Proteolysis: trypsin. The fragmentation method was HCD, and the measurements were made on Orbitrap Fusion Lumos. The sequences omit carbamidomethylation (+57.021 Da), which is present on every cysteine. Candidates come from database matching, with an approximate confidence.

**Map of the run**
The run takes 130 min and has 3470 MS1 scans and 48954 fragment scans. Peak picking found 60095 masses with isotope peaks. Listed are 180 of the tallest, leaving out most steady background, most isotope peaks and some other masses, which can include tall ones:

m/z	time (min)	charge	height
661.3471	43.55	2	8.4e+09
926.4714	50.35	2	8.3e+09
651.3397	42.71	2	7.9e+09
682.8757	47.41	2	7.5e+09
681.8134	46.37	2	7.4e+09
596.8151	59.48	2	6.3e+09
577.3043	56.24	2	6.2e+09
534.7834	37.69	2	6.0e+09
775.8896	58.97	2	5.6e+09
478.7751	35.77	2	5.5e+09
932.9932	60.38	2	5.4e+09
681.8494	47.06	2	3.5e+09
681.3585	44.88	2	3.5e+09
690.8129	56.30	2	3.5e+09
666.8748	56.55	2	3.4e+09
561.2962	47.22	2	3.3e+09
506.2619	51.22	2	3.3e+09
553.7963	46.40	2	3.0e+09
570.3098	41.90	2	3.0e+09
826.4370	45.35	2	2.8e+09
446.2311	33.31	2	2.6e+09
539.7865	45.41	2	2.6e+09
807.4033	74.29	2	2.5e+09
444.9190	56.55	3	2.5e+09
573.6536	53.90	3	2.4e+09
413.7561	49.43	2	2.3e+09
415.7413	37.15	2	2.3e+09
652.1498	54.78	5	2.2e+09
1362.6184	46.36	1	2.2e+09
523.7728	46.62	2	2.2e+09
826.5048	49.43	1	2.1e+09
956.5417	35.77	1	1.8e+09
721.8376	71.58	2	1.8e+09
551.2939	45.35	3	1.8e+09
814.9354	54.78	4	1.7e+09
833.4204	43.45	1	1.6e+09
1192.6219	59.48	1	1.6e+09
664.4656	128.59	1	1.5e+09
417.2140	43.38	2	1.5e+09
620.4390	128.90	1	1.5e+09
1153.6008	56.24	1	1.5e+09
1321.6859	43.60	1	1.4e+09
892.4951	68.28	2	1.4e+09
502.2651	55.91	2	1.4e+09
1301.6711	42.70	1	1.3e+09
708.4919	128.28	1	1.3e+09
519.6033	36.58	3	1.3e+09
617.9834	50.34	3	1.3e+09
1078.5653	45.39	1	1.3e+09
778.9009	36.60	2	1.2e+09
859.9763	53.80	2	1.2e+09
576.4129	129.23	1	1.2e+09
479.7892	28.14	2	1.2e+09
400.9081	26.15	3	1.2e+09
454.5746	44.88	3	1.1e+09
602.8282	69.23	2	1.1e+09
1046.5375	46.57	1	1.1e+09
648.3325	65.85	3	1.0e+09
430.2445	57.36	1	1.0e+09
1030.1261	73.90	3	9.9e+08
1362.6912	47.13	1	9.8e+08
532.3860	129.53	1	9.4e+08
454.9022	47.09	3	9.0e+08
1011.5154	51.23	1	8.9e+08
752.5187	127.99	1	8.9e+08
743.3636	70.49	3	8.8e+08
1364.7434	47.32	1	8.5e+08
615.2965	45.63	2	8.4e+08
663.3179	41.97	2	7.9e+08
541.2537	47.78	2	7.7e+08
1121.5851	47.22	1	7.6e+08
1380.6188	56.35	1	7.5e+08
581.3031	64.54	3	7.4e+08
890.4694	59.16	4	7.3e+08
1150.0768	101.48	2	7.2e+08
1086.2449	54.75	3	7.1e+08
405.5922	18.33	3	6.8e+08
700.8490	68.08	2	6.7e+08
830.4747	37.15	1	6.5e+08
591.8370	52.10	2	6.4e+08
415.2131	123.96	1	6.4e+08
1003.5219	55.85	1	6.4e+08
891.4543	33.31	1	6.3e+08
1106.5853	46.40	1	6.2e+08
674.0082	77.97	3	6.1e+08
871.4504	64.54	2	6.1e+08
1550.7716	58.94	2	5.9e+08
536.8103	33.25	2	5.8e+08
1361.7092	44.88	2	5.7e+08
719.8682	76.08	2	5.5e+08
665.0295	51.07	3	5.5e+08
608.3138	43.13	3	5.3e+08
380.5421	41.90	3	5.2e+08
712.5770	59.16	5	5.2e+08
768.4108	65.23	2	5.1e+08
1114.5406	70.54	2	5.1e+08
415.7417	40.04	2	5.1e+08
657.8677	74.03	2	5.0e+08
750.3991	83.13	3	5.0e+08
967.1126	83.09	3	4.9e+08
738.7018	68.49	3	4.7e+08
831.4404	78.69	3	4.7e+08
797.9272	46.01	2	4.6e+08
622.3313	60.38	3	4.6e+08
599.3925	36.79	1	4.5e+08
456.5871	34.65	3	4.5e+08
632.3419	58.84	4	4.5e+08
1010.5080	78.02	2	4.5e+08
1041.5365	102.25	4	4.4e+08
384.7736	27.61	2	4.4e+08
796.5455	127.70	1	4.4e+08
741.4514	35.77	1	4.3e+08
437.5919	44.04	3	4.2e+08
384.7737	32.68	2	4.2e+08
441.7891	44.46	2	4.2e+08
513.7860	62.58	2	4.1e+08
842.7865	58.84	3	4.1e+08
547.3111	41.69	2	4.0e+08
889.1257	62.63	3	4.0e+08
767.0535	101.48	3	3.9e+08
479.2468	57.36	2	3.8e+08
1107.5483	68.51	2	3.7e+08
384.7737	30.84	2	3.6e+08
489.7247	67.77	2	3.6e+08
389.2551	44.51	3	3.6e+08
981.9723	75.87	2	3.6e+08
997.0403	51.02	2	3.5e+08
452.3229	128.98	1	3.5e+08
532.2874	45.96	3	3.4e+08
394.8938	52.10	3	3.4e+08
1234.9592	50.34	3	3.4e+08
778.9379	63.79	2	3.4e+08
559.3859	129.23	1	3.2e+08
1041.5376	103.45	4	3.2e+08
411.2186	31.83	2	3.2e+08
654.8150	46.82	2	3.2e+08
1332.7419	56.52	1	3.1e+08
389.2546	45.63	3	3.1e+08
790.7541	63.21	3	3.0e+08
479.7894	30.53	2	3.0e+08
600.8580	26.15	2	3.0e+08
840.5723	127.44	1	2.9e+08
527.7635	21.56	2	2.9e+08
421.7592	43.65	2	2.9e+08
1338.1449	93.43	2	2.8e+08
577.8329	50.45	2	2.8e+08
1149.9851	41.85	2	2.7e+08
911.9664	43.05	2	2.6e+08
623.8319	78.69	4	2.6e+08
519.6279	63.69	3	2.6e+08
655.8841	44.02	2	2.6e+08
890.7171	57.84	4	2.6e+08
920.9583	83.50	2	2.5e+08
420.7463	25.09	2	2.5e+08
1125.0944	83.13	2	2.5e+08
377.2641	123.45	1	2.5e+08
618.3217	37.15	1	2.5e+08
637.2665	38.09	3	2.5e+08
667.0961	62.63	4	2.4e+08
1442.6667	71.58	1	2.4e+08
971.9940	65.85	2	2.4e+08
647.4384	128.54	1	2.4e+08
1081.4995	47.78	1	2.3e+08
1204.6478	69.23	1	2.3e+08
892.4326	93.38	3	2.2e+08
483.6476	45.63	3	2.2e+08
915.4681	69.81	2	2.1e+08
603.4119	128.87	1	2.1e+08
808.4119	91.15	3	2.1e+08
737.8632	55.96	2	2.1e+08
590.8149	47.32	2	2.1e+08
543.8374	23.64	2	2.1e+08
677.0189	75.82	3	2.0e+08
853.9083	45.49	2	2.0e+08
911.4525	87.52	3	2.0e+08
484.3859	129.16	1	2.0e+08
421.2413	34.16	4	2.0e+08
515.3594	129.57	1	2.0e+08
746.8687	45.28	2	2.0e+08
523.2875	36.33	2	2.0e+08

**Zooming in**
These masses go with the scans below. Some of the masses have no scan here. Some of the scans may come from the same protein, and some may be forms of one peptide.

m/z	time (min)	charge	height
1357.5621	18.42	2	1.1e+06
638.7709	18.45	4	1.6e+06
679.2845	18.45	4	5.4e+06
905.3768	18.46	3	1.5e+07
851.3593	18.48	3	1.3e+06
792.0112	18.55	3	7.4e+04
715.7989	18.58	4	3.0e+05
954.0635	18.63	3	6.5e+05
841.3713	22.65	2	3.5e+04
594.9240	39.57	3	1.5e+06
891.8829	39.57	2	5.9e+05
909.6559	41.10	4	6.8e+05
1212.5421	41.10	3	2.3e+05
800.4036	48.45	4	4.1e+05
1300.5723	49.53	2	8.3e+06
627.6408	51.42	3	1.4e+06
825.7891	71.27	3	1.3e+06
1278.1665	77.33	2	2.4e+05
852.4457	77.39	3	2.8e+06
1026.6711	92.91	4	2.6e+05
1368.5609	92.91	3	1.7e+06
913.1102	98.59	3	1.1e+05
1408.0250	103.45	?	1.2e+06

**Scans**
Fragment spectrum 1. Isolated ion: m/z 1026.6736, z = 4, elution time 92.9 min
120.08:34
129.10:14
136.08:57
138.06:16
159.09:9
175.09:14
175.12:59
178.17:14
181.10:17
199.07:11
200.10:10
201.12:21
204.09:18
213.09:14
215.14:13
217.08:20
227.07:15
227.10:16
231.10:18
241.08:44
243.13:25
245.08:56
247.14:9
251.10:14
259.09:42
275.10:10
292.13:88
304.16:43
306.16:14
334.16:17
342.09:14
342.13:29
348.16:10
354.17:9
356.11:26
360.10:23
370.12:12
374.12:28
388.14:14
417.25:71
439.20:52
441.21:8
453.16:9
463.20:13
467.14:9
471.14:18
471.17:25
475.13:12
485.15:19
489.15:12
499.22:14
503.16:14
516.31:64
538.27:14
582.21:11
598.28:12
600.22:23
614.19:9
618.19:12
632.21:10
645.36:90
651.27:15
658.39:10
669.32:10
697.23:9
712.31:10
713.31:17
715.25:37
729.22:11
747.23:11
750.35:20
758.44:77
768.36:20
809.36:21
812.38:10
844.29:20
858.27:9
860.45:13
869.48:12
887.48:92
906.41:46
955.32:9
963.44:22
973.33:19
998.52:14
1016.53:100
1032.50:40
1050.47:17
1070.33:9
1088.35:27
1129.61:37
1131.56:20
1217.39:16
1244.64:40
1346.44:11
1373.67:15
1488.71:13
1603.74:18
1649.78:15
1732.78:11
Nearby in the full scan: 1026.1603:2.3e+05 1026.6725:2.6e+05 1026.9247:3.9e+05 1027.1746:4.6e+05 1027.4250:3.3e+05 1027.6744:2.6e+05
Peak identities:
mz,ion
175.12,y1 +R
304.16,y2 +E
417.25,y3 +L
516.31,y4 +V
645.36,y5 +E
758.44,y6 +L
887.48,y7 +E
1016.53,y8 +E
1129.61,y9 +L
1244.64,y10 +D
1373.67,y11 +E
1488.71,y12 +D
1603.74,y13 +D
1732.78,y14 +E
292.13,b2 +YQ
439.20,b3 +F
538.27,b4 +V
768.36,b6 +TE
869.48,y7-18
998.52,y8-18
275.10,b2-17
750.35,b6-18
201.12,int(VT)
213.09,int(TE-18)
215.14,int(LE-28)
217.08,int(ED-28)
227.07,int(ED-18)
227.10,int(EP)
231.10,int(TE)
241.08,int(EE-18)
243.13,int(LE)
245.08,int(ED)
247.14,int(FV)
259.09,int(EE)
342.09,int(EDD-18)
342.13,int(PED)
356.11,int(EDE-18)
360.10,int(EDD)
370.12,int(EEE-18)
374.12,int(EDE)
388.14,int(EEE)
471.17,int(EPED)
475.13,int(DDED)
489.15,int(DEED)
503.16,int(EDEE)
600.22,int(PEDEE)
715.25,int(PEDEED)
120.08,F immonium
136.08,Y immonium
Putative peptide: YQFVTEPEDEEDEEDEEEEEDDEDLEELEVLER - secure
Protein: Reticulon-4 (Rtn4, Q99P72)

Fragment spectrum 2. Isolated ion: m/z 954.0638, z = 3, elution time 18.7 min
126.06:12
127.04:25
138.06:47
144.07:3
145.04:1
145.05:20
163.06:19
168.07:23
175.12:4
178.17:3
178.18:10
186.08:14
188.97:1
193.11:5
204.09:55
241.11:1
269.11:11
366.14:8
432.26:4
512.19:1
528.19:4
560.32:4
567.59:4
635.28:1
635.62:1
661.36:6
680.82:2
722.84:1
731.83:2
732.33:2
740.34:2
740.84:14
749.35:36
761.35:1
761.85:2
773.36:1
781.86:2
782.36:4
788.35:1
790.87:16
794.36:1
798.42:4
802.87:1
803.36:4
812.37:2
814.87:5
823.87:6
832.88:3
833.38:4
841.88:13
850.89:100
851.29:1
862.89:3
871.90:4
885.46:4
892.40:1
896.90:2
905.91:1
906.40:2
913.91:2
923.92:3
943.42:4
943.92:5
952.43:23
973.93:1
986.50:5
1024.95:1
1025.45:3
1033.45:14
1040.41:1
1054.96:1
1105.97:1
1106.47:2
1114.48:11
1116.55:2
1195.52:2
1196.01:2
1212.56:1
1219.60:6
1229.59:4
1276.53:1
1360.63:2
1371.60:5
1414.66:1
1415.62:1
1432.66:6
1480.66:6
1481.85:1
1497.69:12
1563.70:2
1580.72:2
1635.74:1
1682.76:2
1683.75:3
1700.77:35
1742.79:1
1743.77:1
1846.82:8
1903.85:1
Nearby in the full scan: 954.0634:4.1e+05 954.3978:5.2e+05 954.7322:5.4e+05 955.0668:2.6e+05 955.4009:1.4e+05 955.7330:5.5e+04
Peak identities:
mz,ion
175.12,y1 +R
432.26,y4 +GSL
560.32,y5 +Q
661.36,y6 +T
798.42,y7 +H
885.46,y8 +S
986.50,y9 +T
1229.59,y11 +NE
1360.63,y12 +M
680.82,y12(2+)
269.11,b2 +HM
1212.56,y11-17
241.11,a2
138.06,ox HexNAc fragment
144.07,ox HexNAc fragment
168.07,ox HexNAc-2H2O
186.08,ox HexNAc-H2O
204.09,ox HexNAc
366.14,ox HexHexNAc
528.19,ox Hex2HexNAc
567.59,Y1(3+)
635.28,Y2(3+)
749.35,Y0(2+)
850.89,Y1(2+)
923.92,Y1+Fuc(2+)
952.43,Y2(2+)
1025.45,Y2+Fuc(2+)
1033.45,Y3(2+)
1114.48,Y4(2+)
1497.69,Y0
1700.77,Y1
1846.82,Y1+Fuc
1903.85,Y2
Putative peptide: HMN[Glycan:HexNAc2Hex5Fuc1]ETSHTQGSLR - probable
Protein: BDNF/NT-3 growth factors receptor (Ntrk2, P15209)

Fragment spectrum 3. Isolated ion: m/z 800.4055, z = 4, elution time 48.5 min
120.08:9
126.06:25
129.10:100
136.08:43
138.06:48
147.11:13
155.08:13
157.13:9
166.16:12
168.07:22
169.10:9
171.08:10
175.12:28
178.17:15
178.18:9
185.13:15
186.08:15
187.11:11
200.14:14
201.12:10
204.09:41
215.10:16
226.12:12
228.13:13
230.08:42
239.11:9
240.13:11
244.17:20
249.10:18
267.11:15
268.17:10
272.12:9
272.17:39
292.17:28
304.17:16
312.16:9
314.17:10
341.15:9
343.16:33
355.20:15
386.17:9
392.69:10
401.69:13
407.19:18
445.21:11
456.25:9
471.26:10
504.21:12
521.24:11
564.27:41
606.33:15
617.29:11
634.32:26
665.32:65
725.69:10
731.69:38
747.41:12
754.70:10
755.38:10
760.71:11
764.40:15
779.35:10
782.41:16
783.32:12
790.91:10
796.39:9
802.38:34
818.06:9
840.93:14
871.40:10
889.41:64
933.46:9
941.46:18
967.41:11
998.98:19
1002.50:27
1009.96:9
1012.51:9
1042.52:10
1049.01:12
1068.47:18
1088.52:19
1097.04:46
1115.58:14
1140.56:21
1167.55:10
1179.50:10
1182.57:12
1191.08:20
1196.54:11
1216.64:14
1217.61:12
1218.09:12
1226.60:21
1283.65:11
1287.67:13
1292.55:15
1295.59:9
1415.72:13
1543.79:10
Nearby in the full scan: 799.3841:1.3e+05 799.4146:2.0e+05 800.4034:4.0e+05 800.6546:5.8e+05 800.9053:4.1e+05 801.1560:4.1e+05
Peak identities:
mz,ion
175.12,y1 +R
564.27,y5
665.32,y6 +T
802.38,y7 +H
401.69,y7(2+)
889.41,y8 +S
445.21,y8(2+)
1002.50,y9 +L
1115.58,y10 +L
1216.64,y11 +T
1287.67,y12 +A
1415.72,y13 +Q
1543.79,y14 +Q
840.93,y15(2+) +H
941.46,y17(2+) +SN
998.98,y18(2+) +D
1097.04,y20(2+) +PV
731.69,y20(3+)
1140.56,y21(2+) +S
760.71,y21(3+)
1191.08,y22(2+) +T
1226.60,y23(2+) +A
818.06,y23(3+)
1012.51,y28(3+)
292.17,b2 +YK
407.19,b3 +D
521.24,b4 +N
634.32,b5 +I
747.41,b6 +I
1042.52,b19(2+)
392.69,y7-18(2+)
871.40,y8-18
1088.52,y20-17(2+)
1182.57,y22-17(2+)
1218.09,y23-17(2+)
504.21,b4-17
617.29,b5-17
606.33,a5
157.13,int(IA-28)
185.13,int(IA)
187.11,int(VD-28)
200.14,int(NI-28)
201.12,int(LS)
215.10,int(VD)
228.13,int(NI)
230.08,int(DN)
239.11,int(HT)
312.16,int(PVD)
343.16,int(DNI)
456.25,int(DNII)
471.26,int(KDNI)
136.08,Y immonium
Putative peptide: YKDNIIATSPVDSNHQQATLLSHTSSSQR - secure
Protein: Astrotactin-1 (Astn1, Q61137)

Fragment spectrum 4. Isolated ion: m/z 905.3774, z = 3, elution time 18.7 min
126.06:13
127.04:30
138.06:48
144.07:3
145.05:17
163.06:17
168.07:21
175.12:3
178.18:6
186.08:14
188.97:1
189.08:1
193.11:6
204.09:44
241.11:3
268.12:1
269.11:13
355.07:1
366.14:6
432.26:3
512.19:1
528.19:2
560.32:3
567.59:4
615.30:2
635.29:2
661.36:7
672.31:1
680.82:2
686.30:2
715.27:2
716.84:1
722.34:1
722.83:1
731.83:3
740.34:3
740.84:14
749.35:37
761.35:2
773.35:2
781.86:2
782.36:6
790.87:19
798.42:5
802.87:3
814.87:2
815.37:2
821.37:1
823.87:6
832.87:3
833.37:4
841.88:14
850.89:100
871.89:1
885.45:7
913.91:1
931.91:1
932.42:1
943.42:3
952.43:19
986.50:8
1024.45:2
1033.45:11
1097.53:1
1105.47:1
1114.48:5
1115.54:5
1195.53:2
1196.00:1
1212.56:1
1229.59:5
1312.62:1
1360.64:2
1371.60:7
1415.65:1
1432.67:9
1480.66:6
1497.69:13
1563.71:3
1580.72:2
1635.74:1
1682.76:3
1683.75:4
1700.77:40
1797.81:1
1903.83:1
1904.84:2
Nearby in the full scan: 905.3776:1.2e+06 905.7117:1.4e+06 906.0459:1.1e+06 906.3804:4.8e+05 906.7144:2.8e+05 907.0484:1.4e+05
Peak identities:
mz,ion
175.12,y1 +R
432.26,y4 +GSL
560.32,y5 +Q
661.36,y6 +T
798.42,y7 +H
885.45,y8 +S
986.50,y9 +T
1115.54,y10 +E
1229.59,y11 +N
615.30,y11(2+)
1360.64,y12 +M
680.82,y12(2+)
269.11,b2 +HM
512.19,b4 +NE
1097.53,y10-18
1212.56,y11-17
672.31,y12-17(2+)
241.11,a2
138.06,ox HexNAc fragment
144.07,ox HexNAc fragment
168.07,ox HexNAc-2H2O
186.08,ox HexNAc-H2O
204.09,ox HexNAc
366.14,ox HexHexNAc
528.19,ox Hex2HexNAc
567.59,Y1(3+)
635.29,Y2(3+)
749.35,Y0(2+)
850.89,Y1(2+)
952.43,Y2(2+)
1033.45,Y3(2+)
1114.48,Y4(2+)
1497.69,Y0
1700.77,Y1
1903.83,Y2
1904.84,Y2+i
Putative peptide: HMNETSHTQGSLR with an N-glycan of about 1216 Da, composition not settled - probable
Protein: BDNF/NT-3 growth factors receptor (Ntrk2, P15209)

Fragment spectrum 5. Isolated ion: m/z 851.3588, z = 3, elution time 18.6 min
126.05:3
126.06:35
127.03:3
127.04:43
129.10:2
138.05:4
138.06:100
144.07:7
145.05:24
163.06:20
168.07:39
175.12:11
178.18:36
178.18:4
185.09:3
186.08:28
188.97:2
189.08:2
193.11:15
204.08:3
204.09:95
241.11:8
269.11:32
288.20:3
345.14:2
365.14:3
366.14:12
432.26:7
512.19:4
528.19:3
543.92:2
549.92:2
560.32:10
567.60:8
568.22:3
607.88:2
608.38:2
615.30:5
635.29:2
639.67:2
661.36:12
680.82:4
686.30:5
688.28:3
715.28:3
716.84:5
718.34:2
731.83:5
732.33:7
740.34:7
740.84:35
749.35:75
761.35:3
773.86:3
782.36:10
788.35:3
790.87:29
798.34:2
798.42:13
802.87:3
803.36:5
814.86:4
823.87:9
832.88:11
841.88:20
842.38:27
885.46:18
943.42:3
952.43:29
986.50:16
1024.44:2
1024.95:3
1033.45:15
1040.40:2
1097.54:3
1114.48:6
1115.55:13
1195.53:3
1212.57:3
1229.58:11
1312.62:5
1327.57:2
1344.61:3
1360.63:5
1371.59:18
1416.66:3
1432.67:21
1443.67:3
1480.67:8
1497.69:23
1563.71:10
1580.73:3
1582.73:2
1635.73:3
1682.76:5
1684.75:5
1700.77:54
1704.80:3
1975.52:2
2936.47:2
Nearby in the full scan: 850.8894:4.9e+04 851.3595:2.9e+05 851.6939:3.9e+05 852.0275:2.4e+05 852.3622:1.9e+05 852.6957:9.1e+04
Peak identities:
mz,ion
175.12,y1 +R
288.20,y2 +L
432.26,y4 +GS
560.32,y5 +Q
661.36,y6 +T
798.42,y7 +H
885.46,y8 +S
986.50,y9 +T
1115.55,y10 +E
1229.58,y11 +N
615.30,y11(2+)
1360.63,y12 +M
680.82,y12(2+)
269.11,b2 +HM
512.19,b4 +NE
1097.54,y10-18
1212.57,y11-17
126.05,b2-18(2+)
365.14,b3-18
241.11,a2
138.06,ox HexNAc fragment
144.07,ox HexNAc fragment
168.07,ox HexNAc-2H2O
186.08,ox HexNAc-H2O
204.09,ox HexNAc
366.14,ox HexHexNAc
528.19,ox Hex2HexNAc
567.60,Y1(3+)
635.29,Y2(3+)
749.35,Y0(2+)
952.43,Y2(2+)
1033.45,Y3(2+)
1114.48,Y4(2+)
1497.69,Y0
1700.77,Y1
Putative peptide: HMNETSHTQGSLR plus an N-glycan near 1054 Da; its composition is open - probable
Protein: BDNF/NT-3 growth factors receptor (Ntrk2, P15209)

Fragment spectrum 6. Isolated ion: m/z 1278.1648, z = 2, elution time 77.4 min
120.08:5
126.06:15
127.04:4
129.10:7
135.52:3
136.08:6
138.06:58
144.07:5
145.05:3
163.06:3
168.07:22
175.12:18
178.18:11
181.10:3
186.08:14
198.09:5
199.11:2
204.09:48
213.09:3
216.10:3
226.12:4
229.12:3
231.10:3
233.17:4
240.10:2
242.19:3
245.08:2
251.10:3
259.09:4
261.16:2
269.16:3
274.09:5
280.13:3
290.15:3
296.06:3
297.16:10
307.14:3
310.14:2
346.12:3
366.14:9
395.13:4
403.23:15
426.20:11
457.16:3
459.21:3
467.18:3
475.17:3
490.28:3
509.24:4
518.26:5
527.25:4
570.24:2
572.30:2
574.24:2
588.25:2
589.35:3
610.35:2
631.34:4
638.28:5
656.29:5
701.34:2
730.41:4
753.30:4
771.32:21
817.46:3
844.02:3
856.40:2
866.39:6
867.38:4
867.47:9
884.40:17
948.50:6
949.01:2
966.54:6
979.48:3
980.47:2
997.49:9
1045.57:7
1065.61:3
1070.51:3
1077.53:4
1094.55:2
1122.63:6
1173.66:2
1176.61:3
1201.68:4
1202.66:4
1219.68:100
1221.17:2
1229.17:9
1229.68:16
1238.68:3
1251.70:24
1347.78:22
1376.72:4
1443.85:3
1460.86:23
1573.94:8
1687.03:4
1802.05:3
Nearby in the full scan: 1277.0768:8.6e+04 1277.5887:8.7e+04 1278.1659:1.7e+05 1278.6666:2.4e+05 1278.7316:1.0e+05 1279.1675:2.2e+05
Peak identities:
mz,ion
175.12,y1 +R
290.15,y2 +D
403.23,y3 +I
518.26,y4 +D
631.34,y5 +I
730.41,y6 +V
867.47,y7 +H
966.54,y8 +V
1065.61,y9 +V
1122.63,y10 +G
1219.68,y11 +P
610.35,y11(2+)
1347.78,y12 +K
1460.86,y13 +L
1573.94,y14 +I
1687.03,y15 +L
844.02,y15(2+)
1802.05,y16 +D
296.06,b2 +S[Phospho]Q
395.13,b3 +V
1201.68,y11-18
1202.66,y11-17
1443.85,y13-17
198.09,b2-98
297.16,b3-98
426.20,b4-98
527.25,b5-98
656.29,b6-98
771.32,b7-98
884.40,b8-98
997.49,b9-98
1229.17,parent-98(2+)
213.09,int(ET-18)
229.12,int(VE)
231.10,int(ET)
242.19,int(LK)
245.08,int(ED)
346.12,int(TED)
459.21,int(VETE)
475.17,int(ETED)
490.28,int(PGVVH)
589.35,int(PGVVHV)
1229.68,parent-98(2+)+i
Putative peptide: S[Phospho]QVETEDLILKPGVVHVIDIDR - secure
Protein: Aquaporin-4 (Aqp4, P55088)

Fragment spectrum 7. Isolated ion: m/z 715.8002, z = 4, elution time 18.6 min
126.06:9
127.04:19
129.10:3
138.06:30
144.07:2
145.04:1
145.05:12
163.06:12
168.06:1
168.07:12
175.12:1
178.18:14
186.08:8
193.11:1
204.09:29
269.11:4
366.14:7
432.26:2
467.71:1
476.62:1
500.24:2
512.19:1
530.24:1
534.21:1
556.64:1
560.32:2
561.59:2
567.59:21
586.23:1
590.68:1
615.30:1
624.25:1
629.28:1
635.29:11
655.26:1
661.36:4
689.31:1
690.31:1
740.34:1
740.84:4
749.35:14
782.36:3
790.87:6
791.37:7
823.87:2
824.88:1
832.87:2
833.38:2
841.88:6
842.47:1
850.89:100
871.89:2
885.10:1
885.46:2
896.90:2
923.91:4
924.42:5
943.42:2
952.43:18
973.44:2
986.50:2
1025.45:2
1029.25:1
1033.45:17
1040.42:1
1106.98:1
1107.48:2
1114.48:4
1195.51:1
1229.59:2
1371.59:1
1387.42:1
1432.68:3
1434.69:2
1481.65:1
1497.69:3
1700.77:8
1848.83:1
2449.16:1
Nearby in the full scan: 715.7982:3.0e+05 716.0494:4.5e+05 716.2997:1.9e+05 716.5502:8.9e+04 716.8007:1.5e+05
Peak identities:
mz,ion
175.12,y1 +R
432.26,y4 +GSL
560.32,y5 +Q
661.36,y6 +T
885.46,y8 +SH
986.50,y9 +T
1229.59,y11 +NE
615.30,y11(2+)
269.11,b2 +HM
138.06,ox HexNAc fragment
144.07,ox HexNAc fragment
168.07,ox HexNAc-2H2O
186.08,ox HexNAc-H2O
204.09,ox HexNAc
366.14,ox HexHexNAc
512.19,ox HexHexNAcFuc
567.59,Y1(3+)
635.29,Y2(3+)
689.31,Y3(3+)
749.35,Y0(2+)
850.89,Y1(2+)
923.91,Y1+Fuc(2+)
952.43,Y2(2+)
1025.45,Y2+Fuc(2+)
1033.45,Y3(2+)
1114.48,Y4(2+)
1195.51,Y5(2+)
1497.69,Y0
1700.77,Y1
924.42,Y1+Fuc(2+)+i
Putative peptide: HMN[Glycan:HexNAc2Hex5Fuc1]ETSHTQGSLR - probable
Protein: BDNF/NT-3 growth factors receptor (Ntrk2, P15209)

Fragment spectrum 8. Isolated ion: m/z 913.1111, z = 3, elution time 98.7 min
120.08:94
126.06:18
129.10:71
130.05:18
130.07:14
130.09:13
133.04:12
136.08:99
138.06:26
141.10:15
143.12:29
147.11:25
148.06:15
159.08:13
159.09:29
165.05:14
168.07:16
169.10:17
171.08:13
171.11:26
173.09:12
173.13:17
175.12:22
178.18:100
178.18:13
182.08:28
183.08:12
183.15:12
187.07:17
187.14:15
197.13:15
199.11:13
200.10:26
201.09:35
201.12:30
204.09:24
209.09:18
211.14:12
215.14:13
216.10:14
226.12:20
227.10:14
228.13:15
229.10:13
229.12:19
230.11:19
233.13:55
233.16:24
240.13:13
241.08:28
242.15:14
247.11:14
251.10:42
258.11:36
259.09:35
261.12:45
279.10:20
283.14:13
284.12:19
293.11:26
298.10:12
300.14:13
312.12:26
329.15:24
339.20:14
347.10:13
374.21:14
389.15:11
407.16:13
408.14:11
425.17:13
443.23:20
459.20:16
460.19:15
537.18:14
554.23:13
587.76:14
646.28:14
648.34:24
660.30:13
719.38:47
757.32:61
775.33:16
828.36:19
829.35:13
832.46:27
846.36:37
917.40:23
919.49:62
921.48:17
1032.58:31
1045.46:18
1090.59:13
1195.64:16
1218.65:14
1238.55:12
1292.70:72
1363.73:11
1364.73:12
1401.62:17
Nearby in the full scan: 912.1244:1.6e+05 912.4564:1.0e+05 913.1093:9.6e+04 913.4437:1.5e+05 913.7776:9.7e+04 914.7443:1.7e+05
Peak identities:
mz,ion
147.11,y1 +K
187.14,y3(2+) +LI
648.34,y5 +CD
719.38,y6 +A
832.46,y7 +I
919.49,y8 +S
1032.58,y9 +I
1195.64,y10 +Y
1292.70,y11 +P
1363.73,y12 +A
227.10,b2 +EP
775.33,b7
846.36,b8 +A
917.40,b9 +A
1045.46,b10 +Q
129.10,y1-18
130.09,y1-17
209.09,b2-18
425.17,b4-18
757.32,b7-18
828.36,b8-18
199.11,a2
329.15,int(AQE)
347.10,int(ACD)
374.21,int(PYI)
389.15,int(CDL)
460.19,int(IACD)
646.28,int(PESFNA)
120.08,F immonium
133.04,C(cam) immonium
136.08,Y immonium
1364.73,y12+i
Putative peptide: EPESFNAAAQEAEAPYISIACDLIK - secure
Protein: Reticulon-4 (Rtn4, Q99P72)

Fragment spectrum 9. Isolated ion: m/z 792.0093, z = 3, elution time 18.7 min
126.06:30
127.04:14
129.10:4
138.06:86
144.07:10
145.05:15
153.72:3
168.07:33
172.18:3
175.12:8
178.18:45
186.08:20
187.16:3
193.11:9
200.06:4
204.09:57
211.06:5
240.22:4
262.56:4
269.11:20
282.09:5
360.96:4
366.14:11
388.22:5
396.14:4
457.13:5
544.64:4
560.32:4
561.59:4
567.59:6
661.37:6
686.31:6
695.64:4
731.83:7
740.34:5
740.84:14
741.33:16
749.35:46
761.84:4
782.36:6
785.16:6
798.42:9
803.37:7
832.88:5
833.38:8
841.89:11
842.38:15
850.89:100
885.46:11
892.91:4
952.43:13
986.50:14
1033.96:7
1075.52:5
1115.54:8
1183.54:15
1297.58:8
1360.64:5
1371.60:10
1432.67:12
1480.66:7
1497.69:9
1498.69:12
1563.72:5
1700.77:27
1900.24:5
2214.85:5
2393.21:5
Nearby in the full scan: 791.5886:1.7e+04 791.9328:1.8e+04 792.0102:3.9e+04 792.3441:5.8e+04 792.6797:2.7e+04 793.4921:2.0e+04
Peak identities:
mz,ion
175.12,y1 +R
560.32,y5
661.37,y6 +T
798.42,y7 +H
885.46,y8 +S
986.50,y9 +T
1115.54,y10 +E
1360.64,y12 +MN
269.11,b2 +HM
138.06,ox HexNAc fragment
144.07,ox HexNAc fragment
168.07,ox HexNAc-2H2O
186.08,ox HexNAc-H2O
204.09,ox HexNAc
366.14,ox HexHexNAc
567.59,Y1(3+)
749.35,Y0(2+)
850.89,Y1(2+)
952.43,Y2(2+)
1497.69,Y0
1700.77,Y1
1498.69,Y0+i
Putative peptide: HMNETSHTQGSLR plus an N-glycan near 876 Da; its composition is open - probable
Protein: BDNF/NT-3 growth factors receptor (Ntrk2, P15209)

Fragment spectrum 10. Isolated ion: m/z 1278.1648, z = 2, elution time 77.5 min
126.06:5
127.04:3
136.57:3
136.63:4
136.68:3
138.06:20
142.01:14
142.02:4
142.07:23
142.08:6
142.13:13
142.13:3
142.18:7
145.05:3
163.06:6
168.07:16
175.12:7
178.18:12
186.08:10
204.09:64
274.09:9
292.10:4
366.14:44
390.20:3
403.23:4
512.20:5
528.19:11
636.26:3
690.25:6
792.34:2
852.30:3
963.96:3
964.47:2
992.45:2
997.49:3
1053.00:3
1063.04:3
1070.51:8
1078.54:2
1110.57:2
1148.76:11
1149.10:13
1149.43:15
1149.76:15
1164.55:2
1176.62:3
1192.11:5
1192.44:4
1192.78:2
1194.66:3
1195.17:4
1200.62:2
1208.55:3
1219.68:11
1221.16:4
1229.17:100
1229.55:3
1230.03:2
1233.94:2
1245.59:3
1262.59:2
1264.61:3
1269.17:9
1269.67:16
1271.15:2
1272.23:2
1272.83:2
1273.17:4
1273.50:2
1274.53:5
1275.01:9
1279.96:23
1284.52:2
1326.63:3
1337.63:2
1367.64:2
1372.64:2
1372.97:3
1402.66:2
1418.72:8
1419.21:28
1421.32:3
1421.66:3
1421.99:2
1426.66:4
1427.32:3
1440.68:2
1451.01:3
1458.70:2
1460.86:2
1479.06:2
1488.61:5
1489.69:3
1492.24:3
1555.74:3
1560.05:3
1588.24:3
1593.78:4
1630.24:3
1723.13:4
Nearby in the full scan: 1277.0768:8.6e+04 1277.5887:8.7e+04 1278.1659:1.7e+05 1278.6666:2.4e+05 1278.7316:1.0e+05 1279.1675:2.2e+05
Peak identities:
mz,ion
175.12,y1 +R
403.23,y3 +ID
1219.68,y11
1460.86,y13 +LK
1194.66,y21(2+)
1208.55,b10
997.49,b9-98
1110.57,b10-98
1229.17,parent-98(2+)
Putative peptide: S[Phospho]QVETEDLILKPGVVHVIDIDR - outside chance
Protein: Aquaporin-4 (Aqp4, P55088), if the peptide is right

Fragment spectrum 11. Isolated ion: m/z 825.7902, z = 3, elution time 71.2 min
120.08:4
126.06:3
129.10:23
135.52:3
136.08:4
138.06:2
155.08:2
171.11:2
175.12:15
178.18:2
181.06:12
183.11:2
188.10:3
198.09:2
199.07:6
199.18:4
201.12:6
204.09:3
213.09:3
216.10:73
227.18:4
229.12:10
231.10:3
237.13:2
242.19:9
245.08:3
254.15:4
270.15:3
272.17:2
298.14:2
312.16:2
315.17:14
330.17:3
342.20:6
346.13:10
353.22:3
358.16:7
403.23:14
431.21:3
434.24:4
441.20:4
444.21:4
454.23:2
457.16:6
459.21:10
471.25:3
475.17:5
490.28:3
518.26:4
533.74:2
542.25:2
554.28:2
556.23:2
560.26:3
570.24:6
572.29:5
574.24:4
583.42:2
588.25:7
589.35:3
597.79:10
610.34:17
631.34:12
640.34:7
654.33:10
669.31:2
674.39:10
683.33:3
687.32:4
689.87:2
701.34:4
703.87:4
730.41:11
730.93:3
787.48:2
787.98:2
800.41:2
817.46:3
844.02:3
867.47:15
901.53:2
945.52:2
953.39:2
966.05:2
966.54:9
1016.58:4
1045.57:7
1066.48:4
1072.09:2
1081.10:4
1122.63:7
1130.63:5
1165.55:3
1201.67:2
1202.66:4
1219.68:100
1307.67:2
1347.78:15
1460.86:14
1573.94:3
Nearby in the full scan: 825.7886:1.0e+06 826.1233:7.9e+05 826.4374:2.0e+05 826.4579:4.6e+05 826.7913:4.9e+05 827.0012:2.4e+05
Against scan 6, the neutral mass is about 79.97 Da lighter. Recurring here: scan 6's y8, y10, y11, y11(2+), y12, y13, y14 and y15(2+). Moved by the same mass: that scan's b2 to 216.10, b3 to 315.17.
Peak identities:
mz,ion
175.12,y1 +R
403.23,y3 +ID
518.26,y4 +D
631.34,y5 +I
730.41,y6 +V
867.47,y7 +H
434.24,y7(2+)
966.54,y8 +V
1122.63,y10 +GV
1219.68,y11 +P
610.34,y11(2+)
1347.78,y12 +K
674.39,y12(2+)
1460.86,y13 +L
730.93,y13(2+)
1573.94,y14 +I
787.48,y14(2+)
844.02,y15(2+) +L
901.53,y16(2+) +D
966.05,y17(2+) +E
1016.58,y18(2+) +T
1081.10,y19(2+) +E
1130.63,y20(2+) +V
216.10,b2 +SQ
315.17,b3 +V
444.21,b4 +E
1201.67,y11-18
1202.66,y11-17
1072.09,y19-18(2+)
198.09,b2-18
199.07,b2-17
298.14,b3-17
188.10,a2
155.08,int(PG)
199.18,int(LI-28)
201.12,int(VE-28)
213.09,int(ET-18)
227.18,int(LI)
229.12,int(VE)
231.10,int(ET)
237.13,int(VH)
242.19,int(LK)
245.08,int(ED)
254.15,int(PGV)
312.16,int(VET-18)
330.17,int(VET)
342.20,int(DLI)
346.13,int(TED)
353.22,int(PGVV)
358.16,int(EDL)
459.21,int(VETE)
471.25,int(EDLI)
475.17,int(ETED)
490.28,int(PGVVH)
589.35,int(PGVVHV)
787.98,y14(2+)+i
Putative peptide: SQVETEDLILKPGVVHVIDIDR - secure
Protein: Aquaporin-4 (Aqp4, P55088)

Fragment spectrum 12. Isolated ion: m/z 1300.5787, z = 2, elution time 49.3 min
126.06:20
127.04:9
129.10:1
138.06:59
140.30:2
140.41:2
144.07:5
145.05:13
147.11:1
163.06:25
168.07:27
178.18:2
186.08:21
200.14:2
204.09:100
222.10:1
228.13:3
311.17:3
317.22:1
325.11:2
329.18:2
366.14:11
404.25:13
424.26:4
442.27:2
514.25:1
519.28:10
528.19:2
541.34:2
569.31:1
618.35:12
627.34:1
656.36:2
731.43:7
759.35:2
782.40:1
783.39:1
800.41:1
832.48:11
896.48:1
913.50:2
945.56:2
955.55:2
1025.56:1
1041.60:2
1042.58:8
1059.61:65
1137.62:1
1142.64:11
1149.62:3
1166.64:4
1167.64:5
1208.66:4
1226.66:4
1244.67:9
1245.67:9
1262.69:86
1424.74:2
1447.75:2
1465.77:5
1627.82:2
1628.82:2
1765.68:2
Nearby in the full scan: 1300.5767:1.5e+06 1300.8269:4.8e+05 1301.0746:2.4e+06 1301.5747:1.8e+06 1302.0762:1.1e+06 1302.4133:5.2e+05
Peak identities:
mz,ion
147.11,y1 +K
317.22,y3 +GL
404.25,y4 +S
519.28,y5 +D
618.35,y6 +V
731.43,y7 +I
832.48,y8 +T
945.56,y9 +L
228.13,b2 +NL
329.18,b3 +T
442.27,b4 +I
541.34,b5 +V
656.36,b6 +D
800.41,b8 +SG
913.50,b9 +L
129.10,y1-18
311.17,b3-18
424.26,b4-18
782.40,b8-18
783.39,b8-17
200.14,a2
138.06,ox HexNAc fragment
144.07,ox HexNAc fragment
168.07,ox HexNAc-2H2O
186.08,ox HexNAc-H2O
204.09,ox HexNAc
366.14,ox HexHexNAc
528.19,ox Hex2HexNAc
1059.61,Y0
1262.69,Y1
1465.77,Y2
1627.82,Y3
1628.82,Y3+i
Putative peptide: N[Glycan:HexNAc2Hex7]LTIVDSGLK - probable
Protein: BDNF/NT-3 growth factors receptor (Ntrk2, P15209)

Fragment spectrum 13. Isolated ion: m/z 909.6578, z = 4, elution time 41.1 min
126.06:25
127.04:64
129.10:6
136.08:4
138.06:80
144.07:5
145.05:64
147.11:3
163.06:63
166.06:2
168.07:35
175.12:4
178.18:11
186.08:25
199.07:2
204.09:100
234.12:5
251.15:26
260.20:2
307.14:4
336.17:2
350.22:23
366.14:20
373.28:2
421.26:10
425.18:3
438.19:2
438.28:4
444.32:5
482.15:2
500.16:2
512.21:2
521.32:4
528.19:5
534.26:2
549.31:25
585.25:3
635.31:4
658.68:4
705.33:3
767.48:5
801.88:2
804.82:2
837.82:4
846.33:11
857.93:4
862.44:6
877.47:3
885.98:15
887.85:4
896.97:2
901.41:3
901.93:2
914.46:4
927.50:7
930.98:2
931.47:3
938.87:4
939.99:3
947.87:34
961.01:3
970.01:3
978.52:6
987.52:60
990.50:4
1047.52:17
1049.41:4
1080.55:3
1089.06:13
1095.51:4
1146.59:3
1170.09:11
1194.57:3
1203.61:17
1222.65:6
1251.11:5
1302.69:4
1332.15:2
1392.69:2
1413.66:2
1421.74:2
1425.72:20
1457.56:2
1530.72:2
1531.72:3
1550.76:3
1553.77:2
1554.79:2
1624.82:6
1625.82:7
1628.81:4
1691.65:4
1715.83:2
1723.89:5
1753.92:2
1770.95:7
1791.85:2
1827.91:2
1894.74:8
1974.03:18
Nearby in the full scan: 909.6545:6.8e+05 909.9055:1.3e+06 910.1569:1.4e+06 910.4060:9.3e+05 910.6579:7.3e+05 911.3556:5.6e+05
Peak identities:
mz,ion
147.11,y1 +K
260.20,y2 +L
373.28,y3 +L
444.32,y4 +A
767.48,y7 +SHV
1222.65,y11
1421.74,y13 +AQ
251.15,b2 +LH
350.22,b3 +V
421.26,b4 +A
549.31,b5 +Q
129.10,y1-18
521.32,a5
138.06,ox HexNAc fragment
144.07,ox HexNAc fragment
168.07,ox HexNAc-2H2O
186.08,ox HexNAc-H2O
204.09,ox HexNAc
366.14,ox HexHexNAc
528.19,ox Hex2HexNAc
658.68,Y1(3+)
885.98,Y0(2+)
987.52,Y1(2+)
1089.06,Y2(2+)
1170.09,Y3(2+)
1251.11,Y4(2+)
1332.15,Y5(2+)
1770.95,Y0
1974.03,Y1
Putative peptide: LHVAQPENDSHVALLK with an N-glycan of about 1865 Da, composition not settled - probable
Protein: GPI inositol-deacylase (Pgap1, Q3UUQ7)

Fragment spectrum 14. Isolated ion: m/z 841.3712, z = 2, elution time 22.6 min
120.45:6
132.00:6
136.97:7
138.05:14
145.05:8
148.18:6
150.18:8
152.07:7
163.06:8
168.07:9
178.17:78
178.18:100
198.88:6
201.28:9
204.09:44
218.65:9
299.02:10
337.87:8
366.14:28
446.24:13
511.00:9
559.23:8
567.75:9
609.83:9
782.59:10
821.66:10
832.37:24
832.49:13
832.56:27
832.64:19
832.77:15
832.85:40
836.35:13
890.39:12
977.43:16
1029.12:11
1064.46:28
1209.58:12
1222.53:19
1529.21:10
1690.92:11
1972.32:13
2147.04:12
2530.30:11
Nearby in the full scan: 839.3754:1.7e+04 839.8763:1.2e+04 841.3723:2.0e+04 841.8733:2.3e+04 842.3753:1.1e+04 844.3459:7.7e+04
Peak identities:
mz,ion
446.24,y4
890.39,y9
977.43,y10 +S
1064.46,y11 +S
1222.53,y13 +SA
832.37,parent-18(2+)
832.85,parent-17(2+)
Putative peptide: VSDSASASSGSDQGPSSR - probable
Protein: Gamma-tubulin complex component 5 (Tubgcp5, Q8BKN5)

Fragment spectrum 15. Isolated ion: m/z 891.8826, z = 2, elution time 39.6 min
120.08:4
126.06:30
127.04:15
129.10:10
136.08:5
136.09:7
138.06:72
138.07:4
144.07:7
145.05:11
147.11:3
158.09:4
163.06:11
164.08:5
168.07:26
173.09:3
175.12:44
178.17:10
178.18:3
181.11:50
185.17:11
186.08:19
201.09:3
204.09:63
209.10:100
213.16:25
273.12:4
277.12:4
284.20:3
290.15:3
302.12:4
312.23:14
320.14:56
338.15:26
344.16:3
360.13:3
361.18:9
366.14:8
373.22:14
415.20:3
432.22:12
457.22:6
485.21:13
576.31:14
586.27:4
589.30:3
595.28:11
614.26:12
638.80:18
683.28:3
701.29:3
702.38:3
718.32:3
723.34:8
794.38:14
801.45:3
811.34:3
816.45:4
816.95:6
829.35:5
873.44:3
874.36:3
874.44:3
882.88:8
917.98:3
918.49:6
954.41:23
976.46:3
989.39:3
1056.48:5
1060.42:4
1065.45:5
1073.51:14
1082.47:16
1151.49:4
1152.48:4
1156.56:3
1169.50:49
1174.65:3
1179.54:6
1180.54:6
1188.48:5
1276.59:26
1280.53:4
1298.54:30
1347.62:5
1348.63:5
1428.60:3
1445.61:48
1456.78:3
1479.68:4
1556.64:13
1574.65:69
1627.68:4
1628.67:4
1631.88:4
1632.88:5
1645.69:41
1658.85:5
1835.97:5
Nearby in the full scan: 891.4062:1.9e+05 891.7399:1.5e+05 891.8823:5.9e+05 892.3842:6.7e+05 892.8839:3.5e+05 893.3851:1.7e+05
Peak identities:
mz,ion
175.12,y1 +R
290.15,y2 +D
361.18,y3 +A
432.22,y4 +A
595.28,y5 +Y
723.34,y6 +Q
794.38,y7 +A
954.41,y8 +C
1082.47,y9 +Q
1169.50,y10 +S
1298.54,y11 +E
1445.61,y12 +F
1574.65,y13 +E
1645.69,y14 +A
209.10,b2 +HA
338.15,b3 +E
485.21,b4 +F
614.26,b5 +E
701.29,b6 +S
829.35,b7 +Q
989.39,b8 +C
1060.42,b9 +A
1188.48,b10 +Q
158.09,y1-17
273.12,y2-17
344.16,y3-17
415.20,y4-17
1065.45,y9-17
1151.49,y10-18
1152.48,y10-17
1280.53,y11-18
1428.60,y12-17
1556.64,y13-18
1627.68,y14-18
1628.67,y14-17
320.14,b3-18
683.28,b6-18
811.34,b7-18
181.11,a2
457.22,a4
586.27,a5
882.88,parent-18(2+)
173.09,int(AE-28)
201.09,int(AE)
277.12,int(EF)
360.13,int(QCA)
120.08,F immonium
136.08,Y immonium
Putative peptide: HAEFESQCAQYAADR - secure
Protein: Neurobeachin (Nbea, Q9EPN1)

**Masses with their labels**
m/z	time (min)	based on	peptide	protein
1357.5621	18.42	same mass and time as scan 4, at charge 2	HMNETSHTQGSLR plus an N-glycan near 1216 Da; its composition is open	Ntrk2
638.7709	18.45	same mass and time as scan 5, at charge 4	HMNETSHTQGSLR, glycosylated (about 1054 Da of glycan, composition uncertain)	Ntrk2
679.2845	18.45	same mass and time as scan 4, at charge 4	HMNETSHTQGSLR carrying about 1216 Da of N-glycan of unsettled composition	Ntrk2
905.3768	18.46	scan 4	HMNETSHTQGSLR with an N-glycan of about 1216 Da, composition not settled	Ntrk2
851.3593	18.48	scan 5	HMNETSHTQGSLR with an N-glycan of about 1054 Da, composition not settled	Ntrk2
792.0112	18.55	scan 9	HMNETSHTQGSLR with an N-glycan of about 876 Da, composition not settled	Ntrk2
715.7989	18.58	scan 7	HMN[Glycan:HexNAc2Hex5Fuc1]ETSHTQGSLR	Ntrk2
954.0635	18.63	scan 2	HMN[Glycan:HexNAc2Hex5Fuc1]ETSHTQGSLR	Ntrk2
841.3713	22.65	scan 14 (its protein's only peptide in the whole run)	VSDSASASSGSDQGPSSR	Tubgcp5 (rests on one peptide)
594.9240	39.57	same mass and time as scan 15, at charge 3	HAEFESQCAQYAADR	Nbea
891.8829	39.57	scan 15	HAEFESQCAQYAADR	Nbea
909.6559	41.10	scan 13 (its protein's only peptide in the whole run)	LHVAQPENDSHVALLK carrying about 1865 Da of N-glycan of unsettled composition	Pgap1 (rests on one peptide)
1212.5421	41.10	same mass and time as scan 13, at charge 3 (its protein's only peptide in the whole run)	LHVAQPENDSHVALLK carrying about 1865 Da of N-glycan of unsettled composition	Pgap1 (rests on one peptide)
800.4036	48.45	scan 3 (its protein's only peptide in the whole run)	YKDNIIATSPVDSNHQQATLLSHTSSSQR	Astn1 (rests on one peptide)
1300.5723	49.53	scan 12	N[Glycan:HexNAc2Hex7]LTIVDSGLK	Ntrk2
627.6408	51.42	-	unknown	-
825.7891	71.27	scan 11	SQVETEDLILKPGVVHVIDIDR	Aqp4
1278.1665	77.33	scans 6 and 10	S[Phospho]QVETEDLILKPGVVHVIDIDR	Aqp4
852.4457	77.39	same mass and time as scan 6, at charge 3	S[Phospho]QVETEDLILKPGVVHVIDIDR	Aqp4
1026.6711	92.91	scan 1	YQFVTEPEDEEDEEDEEEEEDDEDLEELEVLER	Rtn4
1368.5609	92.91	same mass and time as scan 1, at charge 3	YQFVTEPEDEEDEEDEEEEEDDEDLEELEVLER	Rtn4
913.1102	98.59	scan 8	EPESFNAAAQEAEAPYISIACDLIK	Rtn4
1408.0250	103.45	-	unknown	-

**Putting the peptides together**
- Scans 1 and 8: 2 peptides of Reticulon-4 (Rtn4, Q99P72). These scans cover residues 26-58 and 657-681 of its 1162 residues.
- Scans 2, 4, 5, 7, 9 and 12: 2 peptides of BDNF/NT-3 growth factors receptor (Ntrk2, P15209). These scans cover residues 95-104 and 239-251 of its 821 residues.